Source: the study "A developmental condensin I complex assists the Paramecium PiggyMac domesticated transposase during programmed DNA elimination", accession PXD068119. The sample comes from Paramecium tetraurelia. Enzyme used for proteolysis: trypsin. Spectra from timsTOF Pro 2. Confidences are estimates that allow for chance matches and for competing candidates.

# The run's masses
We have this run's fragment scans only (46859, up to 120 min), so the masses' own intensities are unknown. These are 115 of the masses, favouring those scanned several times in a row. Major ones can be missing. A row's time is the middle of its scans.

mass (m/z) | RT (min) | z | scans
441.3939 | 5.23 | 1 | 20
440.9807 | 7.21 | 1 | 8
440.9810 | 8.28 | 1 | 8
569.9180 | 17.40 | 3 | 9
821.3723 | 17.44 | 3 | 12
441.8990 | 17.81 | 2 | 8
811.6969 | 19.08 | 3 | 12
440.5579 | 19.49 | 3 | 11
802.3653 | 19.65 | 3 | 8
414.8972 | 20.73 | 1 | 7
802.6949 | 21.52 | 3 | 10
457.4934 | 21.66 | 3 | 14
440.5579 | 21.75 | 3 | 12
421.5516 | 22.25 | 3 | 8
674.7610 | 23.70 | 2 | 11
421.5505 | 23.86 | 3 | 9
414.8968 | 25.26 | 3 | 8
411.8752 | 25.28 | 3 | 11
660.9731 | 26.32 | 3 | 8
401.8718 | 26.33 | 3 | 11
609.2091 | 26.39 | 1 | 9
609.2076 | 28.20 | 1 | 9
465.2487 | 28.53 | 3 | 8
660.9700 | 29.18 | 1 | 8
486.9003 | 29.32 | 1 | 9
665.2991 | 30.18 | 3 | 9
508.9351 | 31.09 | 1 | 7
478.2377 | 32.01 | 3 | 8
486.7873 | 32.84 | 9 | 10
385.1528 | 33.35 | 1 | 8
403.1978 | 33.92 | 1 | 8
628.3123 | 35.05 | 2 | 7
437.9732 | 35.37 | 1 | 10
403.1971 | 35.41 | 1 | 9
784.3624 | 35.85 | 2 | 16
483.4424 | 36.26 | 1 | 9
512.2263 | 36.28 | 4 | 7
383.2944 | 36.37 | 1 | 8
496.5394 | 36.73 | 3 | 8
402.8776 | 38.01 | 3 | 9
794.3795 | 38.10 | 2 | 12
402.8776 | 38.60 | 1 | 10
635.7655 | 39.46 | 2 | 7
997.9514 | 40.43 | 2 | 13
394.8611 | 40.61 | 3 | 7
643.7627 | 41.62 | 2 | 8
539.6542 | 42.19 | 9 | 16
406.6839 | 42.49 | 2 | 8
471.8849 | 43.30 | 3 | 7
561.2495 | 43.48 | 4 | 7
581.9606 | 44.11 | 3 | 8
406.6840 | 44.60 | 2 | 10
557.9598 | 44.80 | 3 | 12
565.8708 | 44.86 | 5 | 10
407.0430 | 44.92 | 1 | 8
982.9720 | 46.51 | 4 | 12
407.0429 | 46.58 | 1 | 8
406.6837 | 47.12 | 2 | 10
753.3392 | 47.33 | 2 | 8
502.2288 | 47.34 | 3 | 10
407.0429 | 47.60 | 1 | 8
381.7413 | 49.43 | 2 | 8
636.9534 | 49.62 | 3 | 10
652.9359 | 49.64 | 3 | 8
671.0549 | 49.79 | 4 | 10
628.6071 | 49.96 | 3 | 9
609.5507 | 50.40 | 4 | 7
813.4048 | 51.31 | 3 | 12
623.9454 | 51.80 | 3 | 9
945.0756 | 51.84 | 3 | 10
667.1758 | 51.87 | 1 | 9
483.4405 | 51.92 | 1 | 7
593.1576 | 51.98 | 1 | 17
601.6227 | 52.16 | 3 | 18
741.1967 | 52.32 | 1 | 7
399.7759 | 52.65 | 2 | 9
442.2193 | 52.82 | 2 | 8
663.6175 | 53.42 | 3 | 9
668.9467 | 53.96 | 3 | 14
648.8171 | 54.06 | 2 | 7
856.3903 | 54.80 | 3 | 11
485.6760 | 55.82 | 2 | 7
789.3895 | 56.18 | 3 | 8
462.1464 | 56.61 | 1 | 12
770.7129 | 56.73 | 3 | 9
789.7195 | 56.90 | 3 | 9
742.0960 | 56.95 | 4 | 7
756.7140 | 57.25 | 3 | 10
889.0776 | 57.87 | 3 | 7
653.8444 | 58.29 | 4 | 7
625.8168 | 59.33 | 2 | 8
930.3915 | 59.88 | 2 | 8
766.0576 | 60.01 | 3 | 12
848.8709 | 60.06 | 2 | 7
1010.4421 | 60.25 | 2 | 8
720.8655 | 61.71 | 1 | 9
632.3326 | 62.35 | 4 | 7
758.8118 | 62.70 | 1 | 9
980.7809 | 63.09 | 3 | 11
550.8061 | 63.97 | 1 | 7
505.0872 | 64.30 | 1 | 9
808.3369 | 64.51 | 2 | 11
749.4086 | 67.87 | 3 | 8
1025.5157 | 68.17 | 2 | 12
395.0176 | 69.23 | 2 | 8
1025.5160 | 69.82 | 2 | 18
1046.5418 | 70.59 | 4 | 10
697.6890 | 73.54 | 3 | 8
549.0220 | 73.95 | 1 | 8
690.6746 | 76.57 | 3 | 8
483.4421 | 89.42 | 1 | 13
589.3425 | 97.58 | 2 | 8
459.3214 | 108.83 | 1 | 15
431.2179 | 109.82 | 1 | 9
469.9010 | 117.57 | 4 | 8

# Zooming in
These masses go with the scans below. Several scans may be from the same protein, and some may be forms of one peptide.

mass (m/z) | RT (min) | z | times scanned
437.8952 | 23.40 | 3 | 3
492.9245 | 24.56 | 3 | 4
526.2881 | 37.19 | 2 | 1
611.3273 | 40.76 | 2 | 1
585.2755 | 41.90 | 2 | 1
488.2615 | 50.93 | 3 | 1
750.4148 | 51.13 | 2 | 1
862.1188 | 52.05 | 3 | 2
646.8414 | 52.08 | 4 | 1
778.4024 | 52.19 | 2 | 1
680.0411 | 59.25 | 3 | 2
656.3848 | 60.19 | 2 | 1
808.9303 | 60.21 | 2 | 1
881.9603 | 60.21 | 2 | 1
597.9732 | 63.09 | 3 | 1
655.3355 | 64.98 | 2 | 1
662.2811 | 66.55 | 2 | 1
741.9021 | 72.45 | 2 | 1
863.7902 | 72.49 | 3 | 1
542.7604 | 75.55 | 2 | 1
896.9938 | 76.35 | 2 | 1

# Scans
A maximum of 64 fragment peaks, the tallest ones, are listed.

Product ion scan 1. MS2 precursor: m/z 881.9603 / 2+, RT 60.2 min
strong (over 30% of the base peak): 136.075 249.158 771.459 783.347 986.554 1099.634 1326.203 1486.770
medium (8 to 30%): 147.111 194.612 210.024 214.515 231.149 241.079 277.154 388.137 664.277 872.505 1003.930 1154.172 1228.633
Labelled peaks:
- 147.111: y1
- 771.459: y7
- 872.505: y8
- 986.554: y9
- 1099.634: y10
- 1486.770: y13
- 277.154: b2
- 664.277: b5
- 249.158: a2
- 388.137: EEE internal
- 136.075: Y immonium
Candidates:
- YIEEEINTPSVLVEK | fairly confident, 90%
From: isoleucine--tRNA ligase (GSPATT00012890001, A0D2Y8)

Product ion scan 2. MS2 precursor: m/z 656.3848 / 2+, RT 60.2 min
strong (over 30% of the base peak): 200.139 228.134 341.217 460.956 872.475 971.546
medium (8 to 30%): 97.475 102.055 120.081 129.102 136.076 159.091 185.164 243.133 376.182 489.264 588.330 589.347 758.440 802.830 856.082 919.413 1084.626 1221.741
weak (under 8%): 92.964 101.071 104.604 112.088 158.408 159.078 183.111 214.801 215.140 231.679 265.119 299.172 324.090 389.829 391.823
Labelled peaks:
- 376.182: y3
- 489.264: y4
- 588.330: y5
- 758.440: y7
- 872.475: y8
- 971.546: y9
- 1084.626: y10
- 228.134: b2
- 341.217: b3
- 129.102: y1-H2O
- 200.139: a2
Candidates:
- NLIVNGIVLNDK | confident, 99%
From: isoleucine--tRNA ligase (GSPATT00012890001, A0D2Y8)

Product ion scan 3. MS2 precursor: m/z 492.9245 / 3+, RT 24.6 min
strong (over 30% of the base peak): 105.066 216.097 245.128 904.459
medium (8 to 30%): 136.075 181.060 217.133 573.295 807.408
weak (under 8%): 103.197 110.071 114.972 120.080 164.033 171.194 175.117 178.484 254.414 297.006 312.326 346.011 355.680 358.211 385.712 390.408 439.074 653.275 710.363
Labelled peaks:
- 358.211: y3
- 710.363: y7
- 355.680: y7^2+
- 807.408: y8
- 216.097: b2
- 573.295: b5
- 904.459: b8
- 217.133: PF-CO internal
- 245.128: PF internal
- 110.071: H immonium
- 120.080: F immonium
Candidates:
- SQPFIPPHAGSNPK | fairly confident, 90%
From: a variant or close relative of PiggyBac transposable element-derived protein domain-containing protein (GSPATT00012475001, A0D1N4)

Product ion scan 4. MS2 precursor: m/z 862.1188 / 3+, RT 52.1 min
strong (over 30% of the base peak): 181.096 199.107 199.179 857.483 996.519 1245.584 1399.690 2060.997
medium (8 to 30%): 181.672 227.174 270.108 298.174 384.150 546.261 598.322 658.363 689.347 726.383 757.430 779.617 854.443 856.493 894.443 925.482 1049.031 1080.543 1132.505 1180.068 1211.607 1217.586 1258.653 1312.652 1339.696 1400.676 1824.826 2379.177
Labelled peaks:
- 598.322: y5
- 726.383: y6
- 854.443: y7
- 925.482: y8
- 996.519: y9
- 1211.607: y11
- 1312.652: y12
- 1399.690: y13
- 894.443: y16^2+
- 2060.997: y19
- 1080.543: y20^2+
- 227.174: b2
- 199.179: a2
- 181.096: PT-H2O internal
- 199.107: PT internal
- 298.174: PTV internal
Candidates:
- LLPTVSSVQM(+15.99)ISTSQAAQQSINHK | confident, 99%
From: a variant or close relative of PiggyBac transposable element-derived protein domain-containing protein (GSPATT00012475001, A0D1N4)

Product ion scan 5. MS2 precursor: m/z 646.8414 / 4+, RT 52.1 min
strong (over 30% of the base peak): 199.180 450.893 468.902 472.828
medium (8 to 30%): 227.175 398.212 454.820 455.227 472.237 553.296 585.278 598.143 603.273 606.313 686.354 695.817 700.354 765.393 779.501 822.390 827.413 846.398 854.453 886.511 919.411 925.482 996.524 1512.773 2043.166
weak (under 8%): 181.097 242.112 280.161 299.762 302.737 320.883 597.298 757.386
The same neutral mass as scan 4, in a different charge state and at about the same time. Shared peaks include scan 4's b2, y7, y8 and y9.
Labelled peaks:
- 398.212: y3
- 854.453: y7
- 925.482: y8
- 996.524: y9
- 606.313: y11^2+
- 700.354: y13^2+
- 1512.773: y14
- 227.175: b2
- 597.298: y11-H2O^2+
- 199.180: a2
- 472.237: PTVSS internal
Candidates:
- LLPTVSSVQM(+15.99)ISTSQAAQQSINHK | fairly confident, 90%
From: a variant or close relative of PiggyBac transposable element-derived protein domain-containing protein (GSPATT00012475001, A0D1N4)

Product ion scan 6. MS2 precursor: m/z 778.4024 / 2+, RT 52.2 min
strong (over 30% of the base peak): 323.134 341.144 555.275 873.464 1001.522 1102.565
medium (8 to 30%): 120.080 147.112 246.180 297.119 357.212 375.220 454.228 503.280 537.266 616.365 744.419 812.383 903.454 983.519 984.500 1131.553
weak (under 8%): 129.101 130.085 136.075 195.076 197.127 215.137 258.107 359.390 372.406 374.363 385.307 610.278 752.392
Labelled peaks:
- 147.112: y1
- 246.180: y2
- 375.220: y3
- 503.280: y4
- 616.365: y5
- 744.419: y6
- 873.464: y7
- 1001.522: y8
- 1102.565: y9
- 341.144: b3
- 454.228: b4
- 555.275: b5
- 129.101: y1-H2O
- 130.085: y1-NH3
- 357.212: y3-H2O
- 983.519: y8-H2O
- 984.500: y8-NH3
- 195.076: b2-H2O
- 323.134: b3-H2O
- 537.266: b5-H2O
- 197.127: LT-H2O internal
- 215.137: LT internal
- 258.107: QE internal
Candidates:
- (-17.03)-QTQLTQEQIQEVK | confident, 99%
From: a variant or close relative of PiggyBac transposable element-derived protein domain-containing protein (GSPATT00012475001, A0D1N4)

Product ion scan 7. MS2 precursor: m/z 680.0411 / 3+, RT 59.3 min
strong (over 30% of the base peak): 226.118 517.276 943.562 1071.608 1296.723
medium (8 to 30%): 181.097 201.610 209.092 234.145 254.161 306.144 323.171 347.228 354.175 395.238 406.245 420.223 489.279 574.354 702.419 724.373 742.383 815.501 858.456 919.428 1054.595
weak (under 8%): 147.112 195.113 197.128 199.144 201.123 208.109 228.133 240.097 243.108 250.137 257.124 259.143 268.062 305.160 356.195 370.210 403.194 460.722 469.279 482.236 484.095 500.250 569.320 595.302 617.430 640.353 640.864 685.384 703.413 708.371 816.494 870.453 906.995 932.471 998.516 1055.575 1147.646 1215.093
Labelled peaks:
- 147.112: y1
- 234.145: y2
- 347.228: y3
- 574.354: y5
- 702.419: y6
- 815.501: y7
- 943.562: y8
- 1071.608: y9
- 1296.723: y11
- 906.995: y16^2+
- 226.118: b2
- 323.171: b3
- 420.223: b4
- 517.276: b5
- 742.383: b7
- 685.384: y6-NH3
- 1054.595: y9-NH3
- 640.353: y11-NH3^2+
- 208.109: b2-H2O
- 209.092: b2-NH3
- 305.160: b3-H2O
- 306.144: b3-NH3
- 403.194: b4-NH3
- 500.250: b5-NH3
- 724.373: b7-H2O
- 489.279: a5
- 195.113: PP internal
- 201.123: LS internal
- 228.133: NI internal
- 243.108: QN internal
- 257.124: QQ internal
- 354.175: QPQ internal
- 356.195: IQN internal
- 370.210: QQI internal
- 469.279: IQNI internal
- 482.236: QPQQ internal
Candidates:
- QPPPPPQPQQQIQNILSK | confident, 99%
From: a variant or close relative of PiggyBac transposable element-derived protein domain-containing protein (GSPATT00012475001, A0D1N4)

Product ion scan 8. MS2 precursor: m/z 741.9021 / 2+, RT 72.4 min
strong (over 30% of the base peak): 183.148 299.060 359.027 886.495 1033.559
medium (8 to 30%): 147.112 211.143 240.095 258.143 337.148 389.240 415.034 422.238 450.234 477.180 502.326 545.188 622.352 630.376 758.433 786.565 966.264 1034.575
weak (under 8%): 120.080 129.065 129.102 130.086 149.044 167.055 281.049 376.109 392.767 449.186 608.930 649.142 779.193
Labelled peaks:
- 147.112: y1
- 389.240: y3
- 502.326: y4
- 630.376: y5
- 758.433: y6
- 886.495: y7
- 1033.559: y8
- 622.352: y10^2+
- 240.095: b2
- 337.148: b3
- 450.234: b4
- 129.102: y1-H2O
- 130.086: y1-NH3
- 258.143: y2-H2O
- 422.238: a4
- 183.148: PI-CO internal
- 211.143: PI internal
- 120.080: F immonium
Candidates:
- (-17.03)-QQPIFQQQILEK | confident, 99%
From: a variant or close relative of PiggyBac transposable element-derived protein domain-containing protein (GSPATT00012475001, A0D1N4)

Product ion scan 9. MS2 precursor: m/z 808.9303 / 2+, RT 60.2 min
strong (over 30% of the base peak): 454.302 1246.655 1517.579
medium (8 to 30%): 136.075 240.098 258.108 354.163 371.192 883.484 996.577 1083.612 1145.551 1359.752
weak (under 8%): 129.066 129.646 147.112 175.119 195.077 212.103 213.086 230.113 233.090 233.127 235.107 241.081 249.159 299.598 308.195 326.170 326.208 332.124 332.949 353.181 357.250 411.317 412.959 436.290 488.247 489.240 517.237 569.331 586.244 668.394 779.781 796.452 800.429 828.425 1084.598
Labelled peaks:
- 147.112: y1
- 357.250: y3
- 454.302: y4
- 569.331: y5
- 668.394: y6
- 796.452: y7
- 883.484: y8
- 996.577: y9
- 1083.612: y10
- 1246.655: y11
- 1359.752: y12
- 258.108: b2
- 371.192: b3
- 436.290: y4-H2O
- 240.098: b2-H2O
- 241.081: b2-NH3
- 353.181: b3-H2O
- 354.163: b3-NH3
- 517.237: b4-NH3
- 1145.551: b10-H2O
- 230.113: a2
- 800.429: p-NH3^2+
- 213.086: DP internal
- 308.195: PPI internal
- 136.075: Y immonium
Candidates:
- QEIYSLSQVDPPIK | confident, 99%
From: a variant or close relative of PiggyBac transposable element-derived protein domain-containing protein (GSPATT00012475001, A0D1N4)

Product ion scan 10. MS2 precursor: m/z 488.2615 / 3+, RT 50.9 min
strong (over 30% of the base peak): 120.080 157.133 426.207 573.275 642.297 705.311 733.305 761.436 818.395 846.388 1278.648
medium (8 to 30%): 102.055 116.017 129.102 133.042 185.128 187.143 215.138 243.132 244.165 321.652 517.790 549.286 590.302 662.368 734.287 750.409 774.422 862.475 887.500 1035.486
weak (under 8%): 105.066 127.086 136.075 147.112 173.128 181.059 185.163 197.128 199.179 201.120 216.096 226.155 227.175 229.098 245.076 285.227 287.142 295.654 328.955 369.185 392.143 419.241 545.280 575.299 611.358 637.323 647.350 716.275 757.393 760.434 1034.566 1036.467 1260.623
Labelled peaks:
- 147.112: y1
- 244.165: y2
- 611.358: y5
- 774.422: y6
- 887.500: y7
- 1034.566: y8
- 517.790: y8^2+
- 575.299: y9^2+
- 1278.648: y10
- 185.128: b2
- 129.102: y1-H2O
- 226.155: y2-H2O
- 757.393: y6-NH3
- 1260.623: y10-H2O
- 157.133: a2
- 392.143: EDF internal
- 102.055: E immonium
- 120.080: F immonium
- 136.075: Y immonium
Candidates:
- ALEDFLYRPNPK | confident, 99%
From: UBC core domain-containing protein (GSPATT00037246001, A0CCE4)

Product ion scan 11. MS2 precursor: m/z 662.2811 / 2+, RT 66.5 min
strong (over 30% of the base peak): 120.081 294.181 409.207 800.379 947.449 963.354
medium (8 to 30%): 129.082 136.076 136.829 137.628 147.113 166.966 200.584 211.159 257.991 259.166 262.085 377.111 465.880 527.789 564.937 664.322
Labelled peaks:
- 147.113: y1
- 294.181: y2
- 409.207: y3
- 800.379: y6
- 947.449: y7
- 262.085: b2
- 377.111: b3
- 120.081: F immonium
- 136.076: Y immonium
Candidates:
- M(+15.99)NDFDYLDFK | confident, 99%
From: Uncharacterized protein (GSPATT00008466001, A0CMH0)

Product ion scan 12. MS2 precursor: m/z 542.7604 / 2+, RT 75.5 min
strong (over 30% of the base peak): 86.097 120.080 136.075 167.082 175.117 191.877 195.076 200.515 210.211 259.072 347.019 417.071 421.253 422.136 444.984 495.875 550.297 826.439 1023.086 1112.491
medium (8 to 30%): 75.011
Labelled peaks:
- 175.117: y1
- 421.253: y3
- 550.297: y4
- 826.439: y6
- 259.072: b2
- 422.136: b3
- 195.076: b2-CH4SO
- 86.097: L/I immonium
- 120.080: F immonium
- 136.075: Y immonium
Candidates:
- (-17.03)-QM(+15.99)YLEFVR | confident, 99%
From: a variant or close relative of PiggyBac transposable element-derived protein domain-containing protein (GSPATT00012475001, A0D1N4)

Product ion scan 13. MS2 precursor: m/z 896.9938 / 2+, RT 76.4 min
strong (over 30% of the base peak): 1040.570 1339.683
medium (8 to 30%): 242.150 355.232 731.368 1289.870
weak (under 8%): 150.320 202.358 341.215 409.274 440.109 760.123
Labelled peaks:
- 731.368: y7
- 1040.570: y10
- 1339.683: y13
- 242.150: b3
- 355.232: b4
Candidates:
- AGIIVPSDPLVPIDSSGR | fairly confident, 90%
From: isoleucine--tRNA ligase (GSPATT00012890001, A0D2Y8)

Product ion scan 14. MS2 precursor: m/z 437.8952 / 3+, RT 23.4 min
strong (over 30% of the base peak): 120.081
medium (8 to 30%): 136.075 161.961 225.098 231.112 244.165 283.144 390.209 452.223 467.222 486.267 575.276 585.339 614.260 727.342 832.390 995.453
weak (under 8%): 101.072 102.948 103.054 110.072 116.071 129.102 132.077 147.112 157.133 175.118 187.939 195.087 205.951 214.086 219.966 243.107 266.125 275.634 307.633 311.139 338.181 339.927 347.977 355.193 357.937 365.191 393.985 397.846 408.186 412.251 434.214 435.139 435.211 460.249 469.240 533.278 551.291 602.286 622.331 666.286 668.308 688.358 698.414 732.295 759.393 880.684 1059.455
Labelled peaks:
- 147.112: y1
- 244.165: y2
- 486.267: y4
- 585.339: y5
- 698.414: y6
- 225.098: b2
- 338.181: b3
- 467.222: b4
- 614.260: b5
- 307.633: b5^2+
- 727.342: b6
- 129.102: y1-H2O
- 355.193: y3-NH3
- 469.240: y4-NH3
- 101.072: Q immonium
- 110.072: H immonium
Candidates:
- SHIEM(+15.99)LVNQPK | confident, 99%
From: a variant or close relative of PiggyBac transposable element-derived protein domain-containing protein (GSPATT00012475001, A0D1N4)
Probably mixed in: HGAVSVALDANGAK (3+, m/z 437.23): b2 195.087, b3 266.125, b4 365.191, b5 452.223, y5 460.249, b6 551.291, y6 575.276, b7 622.331, y7 688.358, y8 759.393

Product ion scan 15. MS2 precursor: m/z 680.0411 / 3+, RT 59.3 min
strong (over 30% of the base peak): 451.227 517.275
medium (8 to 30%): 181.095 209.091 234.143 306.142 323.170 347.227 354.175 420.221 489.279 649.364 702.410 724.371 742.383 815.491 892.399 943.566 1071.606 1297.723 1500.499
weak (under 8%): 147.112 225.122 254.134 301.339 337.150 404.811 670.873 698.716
The same precursor as scan 7 and at about the same time. Shared peaks include that scan's b5, b7, y1, y2, y3, y6, y7 and y9.
Labelled peaks:
- 147.112: y1
- 234.143: y2
- 347.227: y3
- 702.410: y6
- 815.491: y7
- 1071.606: y9
- 323.170: b3
- 420.221: b4
- 517.275: b5
- 742.383: b7
- 209.091: b2-NH3
- 306.142: b3-NH3
- 724.371: b7-H2O
- 489.279: a5
- 354.175: QPQ internal
- 451.227: PQPQ internal
Candidates:
- QPPPPPQPQQQIQNILSK | confident, 99%
From: a variant or close relative of PiggyBac transposable element-derived protein domain-containing protein (GSPATT00012475001, A0D1N4)

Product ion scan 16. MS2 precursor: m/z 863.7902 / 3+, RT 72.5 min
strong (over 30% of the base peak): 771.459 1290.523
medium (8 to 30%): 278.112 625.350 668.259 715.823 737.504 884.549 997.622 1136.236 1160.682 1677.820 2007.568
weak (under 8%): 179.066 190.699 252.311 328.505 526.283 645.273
Labelled peaks:
- 771.459: y7
- 884.549: y8
- 997.622: y9
- 1160.682: y10
- 278.112: b2
- 526.283: PSVEL internal
- 625.350: PSVELV internal
Candidates:
- YNVQDRPEEQGIYILPSVELVK | tentative, 60%
- something else | tentative, 40%
From: Uncharacterized protein (GSPATT00008466001, A0CMH0), if the peptide is right

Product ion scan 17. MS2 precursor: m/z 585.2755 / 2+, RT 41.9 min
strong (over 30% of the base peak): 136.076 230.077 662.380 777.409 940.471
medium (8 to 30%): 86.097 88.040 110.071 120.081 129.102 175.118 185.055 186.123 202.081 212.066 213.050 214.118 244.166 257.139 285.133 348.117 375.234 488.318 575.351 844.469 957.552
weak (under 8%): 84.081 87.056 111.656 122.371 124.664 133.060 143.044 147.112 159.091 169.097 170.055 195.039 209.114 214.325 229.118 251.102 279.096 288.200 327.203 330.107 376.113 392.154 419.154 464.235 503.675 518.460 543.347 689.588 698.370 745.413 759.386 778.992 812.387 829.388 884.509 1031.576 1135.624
Labelled peaks:
- 175.118: y1
- 288.200: y2
- 375.234: y3
- 488.318: y4
- 575.351: y5
- 662.380: y6
- 777.409: y7
- 940.471: y8
- 230.077: b2
- 212.066: b2-H2O
- 213.050: b2-NH3
- 376.113: b3-NH3
- 88.040: a1
- 202.081: a2
- 251.102: YD-CO internal
- 279.096: YD internal
- 86.097: L/I immonium
- 87.056: N immonium
- 136.076: Y immonium
Candidates:
- DNYDSSLSLR | confident, 99%
From: succinate dehydrogenase (GSPATT00018337001, A0DM52)

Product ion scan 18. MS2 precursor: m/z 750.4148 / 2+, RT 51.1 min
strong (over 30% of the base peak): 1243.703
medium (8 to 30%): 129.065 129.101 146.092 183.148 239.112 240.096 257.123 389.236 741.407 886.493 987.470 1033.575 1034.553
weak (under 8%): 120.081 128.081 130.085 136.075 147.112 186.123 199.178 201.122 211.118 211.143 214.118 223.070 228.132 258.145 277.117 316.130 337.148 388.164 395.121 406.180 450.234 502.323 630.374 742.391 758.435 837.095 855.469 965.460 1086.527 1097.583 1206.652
Relative to scan 8, this peptide measures about 17.03 Da heavier. Recurring here: scan 8's y1, y3, y4, y5, y6, y7 and y8. Moved by the same mass: scan 8's b2 to 257.123.
Labelled peaks:
- 147.112: y1
- 389.236: y3
- 502.323: y4
- 630.374: y5
- 758.435: y6
- 886.493: y7
- 1033.575: y8
- 1243.703: y10
- 257.123: b2
- 742.391: b6
- 129.101: y1-H2O
- 130.085: y1-NH3
- 258.145: y2-H2O
- 239.112: b2-H2O
- 240.096: b2-NH3
- 337.148: b3-NH3
- 450.234: b4-NH3
- 1206.652: b10-H2O
- 741.407: p-H2O^2+
- 183.148: PI-CO internal
- 211.143: PI internal
- 120.081: F immonium
Candidates:
- QQPIFQQQILEK | confident, 99%
From: a variant or close relative of PiggyBac transposable element-derived protein domain-containing protein (GSPATT00012475001, A0D1N4)

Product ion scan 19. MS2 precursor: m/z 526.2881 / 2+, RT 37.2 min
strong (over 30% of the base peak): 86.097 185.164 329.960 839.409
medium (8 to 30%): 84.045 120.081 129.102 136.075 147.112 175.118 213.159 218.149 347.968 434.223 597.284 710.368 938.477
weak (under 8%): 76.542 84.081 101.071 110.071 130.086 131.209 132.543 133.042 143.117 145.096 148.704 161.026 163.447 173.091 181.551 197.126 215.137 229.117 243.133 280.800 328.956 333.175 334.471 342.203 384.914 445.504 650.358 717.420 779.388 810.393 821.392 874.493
Labelled peaks:
- 147.112: y1
- 218.149: y2
- 333.175: y3
- 434.223: y4
- 597.284: y5
- 710.368: y6
- 839.409: y7
- 938.477: y8
- 213.159: b2
- 342.203: b3
- 129.102: y1-H2O
- 130.086: y1-NH3
- 821.392: y7-H2O
- 185.164: a2
- 215.137: EL-CO internal
- 229.117: VE internal
- 243.133: EL internal
- 84.045: E-H2O immonium
- 84.081: K-NH3 immonium
- 86.097: L/I immonium
- 136.075: Y immonium
Candidates:
- IVELYTDAK | confident, 99%
From: isoleucine--tRNA ligase (GSPATT00012890001, A0D2Y8)

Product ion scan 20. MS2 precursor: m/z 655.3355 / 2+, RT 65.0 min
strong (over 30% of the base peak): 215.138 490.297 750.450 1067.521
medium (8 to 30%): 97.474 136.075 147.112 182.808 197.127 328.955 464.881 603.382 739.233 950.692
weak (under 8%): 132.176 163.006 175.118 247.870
Labelled peaks:
- 175.118: y1
- 490.297: y4
- 603.382: y5
- 750.450: y6
- 1067.521: y9
- 215.138: a2
Candidates:
- ELSDDFITTIR | confident, 99%
From: Importin N-terminal domain-containing protein (GSPATT00013448001, A0D4N4)

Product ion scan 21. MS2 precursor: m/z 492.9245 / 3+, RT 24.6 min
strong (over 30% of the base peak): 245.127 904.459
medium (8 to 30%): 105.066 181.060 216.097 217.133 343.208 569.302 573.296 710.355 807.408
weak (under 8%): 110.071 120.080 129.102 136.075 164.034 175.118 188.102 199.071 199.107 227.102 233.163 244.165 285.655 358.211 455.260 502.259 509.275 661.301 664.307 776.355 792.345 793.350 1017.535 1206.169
Same precursor as scan 3 and at about the same time. Shared peaks include that scan's b2, b5, b8, y3, y7 and y8.
Labelled peaks:
- 244.165: y2
- 358.211: y3
- 502.259: y5
- 710.355: y7
- 807.408: y8
- 1017.535: y10
- 509.275: y10^2+
- 216.097: b2
- 573.296: b5
- 904.459: b8
- 129.102: y1-H2O
- 199.071: b2-NH3
- 188.102: a2
- 217.133: PF-CO internal
- 245.127: PF internal
- 455.260: PFIP internal
- 110.071: H immonium
- 120.080: F immonium
Candidates:
- SQPFIPPHAGSNPK | confident, 99%
From: a variant or close relative of PiggyBac transposable element-derived protein domain-containing protein (GSPATT00012475001, A0D1N4)

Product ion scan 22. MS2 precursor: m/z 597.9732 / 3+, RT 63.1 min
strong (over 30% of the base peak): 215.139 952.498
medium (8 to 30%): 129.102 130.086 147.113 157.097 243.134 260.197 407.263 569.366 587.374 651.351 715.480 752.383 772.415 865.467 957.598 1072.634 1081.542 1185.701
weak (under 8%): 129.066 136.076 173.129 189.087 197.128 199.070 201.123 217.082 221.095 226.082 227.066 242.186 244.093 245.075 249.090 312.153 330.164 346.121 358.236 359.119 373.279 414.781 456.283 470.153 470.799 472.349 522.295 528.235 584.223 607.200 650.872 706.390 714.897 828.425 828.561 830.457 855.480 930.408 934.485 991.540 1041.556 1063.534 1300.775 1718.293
Labelled peaks:
- 147.113: y1
- 260.197: y2
- 373.279: y3
- 472.349: y4
- 587.374: y5
- 715.480: y6
- 358.236: y6^2+
- 828.561: y7
- 414.781: y7^2+
- 957.598: y8
- 1072.634: y9
- 1185.701: y10
- 650.872: y11^2+
- 714.897: y12^2+
- 772.415: y13^2+
- 249.090: b2
- 607.200: b5
- 129.102: y1-H2O
- 130.086: y1-NH3
- 242.186: y2-H2O
- 569.366: y5-H2O
- 706.390: y12-NH3^2+
- 221.095: a2
- 359.119: DQD internal
- 456.283: IKDV internal
Candidates:
- M(+15.99)TDQDLDEIKDVLIK | confident, 99%
From: a variant or close relative of PiggyBac transposable element-derived protein domain-containing protein (GSPATT00012475001, A0D1N4)
Probably mixed in: LESLTEDFLK (2+, m/z 597.82): b2 243.134, b3 330.164, y3 407.263, y4 522.295, y6 752.383, y7 865.467, y8 952.498, y9 1081.542

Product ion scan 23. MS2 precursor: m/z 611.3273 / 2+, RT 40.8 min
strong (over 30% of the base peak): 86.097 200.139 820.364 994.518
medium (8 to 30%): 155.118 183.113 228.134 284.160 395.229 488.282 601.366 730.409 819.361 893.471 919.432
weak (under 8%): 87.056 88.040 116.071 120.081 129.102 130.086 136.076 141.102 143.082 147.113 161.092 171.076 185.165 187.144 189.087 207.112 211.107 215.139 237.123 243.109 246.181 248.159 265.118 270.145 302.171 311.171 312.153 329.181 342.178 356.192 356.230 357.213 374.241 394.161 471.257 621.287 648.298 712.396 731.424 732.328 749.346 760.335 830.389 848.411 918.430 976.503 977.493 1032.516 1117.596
Labelled peaks:
- 147.113: y1
- 246.181: y2
- 374.241: y3
- 488.282: y4
- 601.366: y5
- 730.409: y6
- 893.471: y7
- 994.518: y8
- 228.134: b2
- 329.181: b3
- 621.287: b5
- 848.411: b7
- 129.102: y1-H2O
- 130.086: y1-NH3
- 356.230: y3-H2O
- 357.213: y3-NH3
- 471.257: y4-NH3
- 712.396: y6-H2O
- 976.503: y8-H2O
- 977.493: y8-NH3
- 211.107: b2-NH3
- 311.171: b3-H2O
- 312.153: b3-NH3
- 87.056: a1
- 200.139: a2
- 187.144: IT-CO internal
- 215.139: IT internal
- 237.123: TY-CO internal
- 243.109: NQ internal
- 265.118: TY internal
- 342.178: NQV internal
- 356.192: LNQ internal
- 394.161: TYE internal
- 86.097: L/I immonium
- 136.076: Y immonium
Candidates:
- NITYELNQVK | confident, 99%
From: a variant or close relative of PiggyBac transposable element-derived protein domain-containing protein (GSPATT00012475001, A0D1N4)

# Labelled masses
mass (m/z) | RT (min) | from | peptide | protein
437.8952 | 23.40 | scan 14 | SHIEM(+15.99)LVNQPK | a variant or close relative of PiggyBac transposable element-derived protein domain-containing protein (A0D1N4)
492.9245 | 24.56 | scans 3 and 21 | SQPFIPPHAGSNPK | a variant or close relative of PiggyBac transposable element-derived protein domain-containing protein (A0D1N4)
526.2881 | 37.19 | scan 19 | IVELYTDAK | isoleucine--tRNA ligase (A0D2Y8)
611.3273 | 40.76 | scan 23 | NITYELNQVK | a variant or close relative of PiggyBac transposable element-derived protein domain-containing protein (A0D1N4)
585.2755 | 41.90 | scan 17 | DNYDSSLSLR | succinate dehydrogenase (A0DM52)
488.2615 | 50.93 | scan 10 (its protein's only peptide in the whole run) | ALEDFLYRPNPK | UBC core domain-containing protein (A0CCE4) (rests on one peptide)
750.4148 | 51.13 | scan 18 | QQPIFQQQILEK | a variant or close relative of PiggyBac transposable element-derived protein domain-containing protein (A0D1N4)
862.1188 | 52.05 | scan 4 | LLPTVSSVQM(+15.99)ISTSQAAQQSINHK | a variant or close relative of PiggyBac transposable element-derived protein domain-containing protein (A0D1N4)
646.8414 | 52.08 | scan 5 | LLPTVSSVQM(+15.99)ISTSQAAQQSINHK | a variant or close relative of PiggyBac transposable element-derived protein domain-containing protein (A0D1N4)
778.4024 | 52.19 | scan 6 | (-17.03)-QTQLTQEQIQEVK | a variant or close relative of PiggyBac transposable element-derived protein domain-containing protein (A0D1N4)
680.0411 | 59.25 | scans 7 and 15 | QPPPPPQPQQQIQNILSK | a variant or close relative of PiggyBac transposable element-derived protein domain-containing protein (A0D1N4)
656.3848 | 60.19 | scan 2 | NLIVNGIVLNDK | isoleucine--tRNA ligase (A0D2Y8)
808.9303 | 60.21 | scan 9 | QEIYSLSQVDPPIK | a variant or close relative of PiggyBac transposable element-derived protein domain-containing protein (A0D1N4)
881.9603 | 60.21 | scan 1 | YIEEEINTPSVLVEK | isoleucine--tRNA ligase (A0D2Y8)
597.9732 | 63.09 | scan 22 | M(+15.99)TDQDLDEIKDVLIK | a variant or close relative of PiggyBac transposable element-derived protein domain-containing protein (A0D1N4)
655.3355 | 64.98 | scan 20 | ELSDDFITTIR | Importin N-terminal domain-containing protein (A0D4N4)
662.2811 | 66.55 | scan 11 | M(+15.99)NDFDYLDFK | Uncharacterized protein (A0CMH0)
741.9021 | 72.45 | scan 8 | (-17.03)-QQPIFQQQILEK | a variant or close relative of PiggyBac transposable element-derived protein domain-containing protein (A0D1N4)
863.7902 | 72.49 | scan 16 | YNVQDRPEEQGIYILPSVELVK (uncertain) | Uncharacterized protein (A0CMH0), if the peptide is right
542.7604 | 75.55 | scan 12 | (-17.03)-QM(+15.99)YLEFVR | a variant or close relative of PiggyBac transposable element-derived protein domain-containing protein (A0D1N4)
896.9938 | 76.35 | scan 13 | AGIIVPSDPLVPIDSSGR | isoleucine--tRNA ligase (A0D2Y8)

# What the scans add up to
- Scans 1, 2, 13 and 19: 4 peptides of isoleucine--tRNA ligase (GSPATT00012890001, A0D2Y8). These scans cover residues 268-276, 344-361, 591-602 and 871-885 of its 1162 residues.
- Scans 3, 4, 5, 6, 7, 8, 9, 12, 14, 15, 18, 21, 22 and 23: 10 peptides of PiggyBac transposable element-derived protein domain-containing protein (GSPATT00012475001, A0D1N4) or of its close relatives.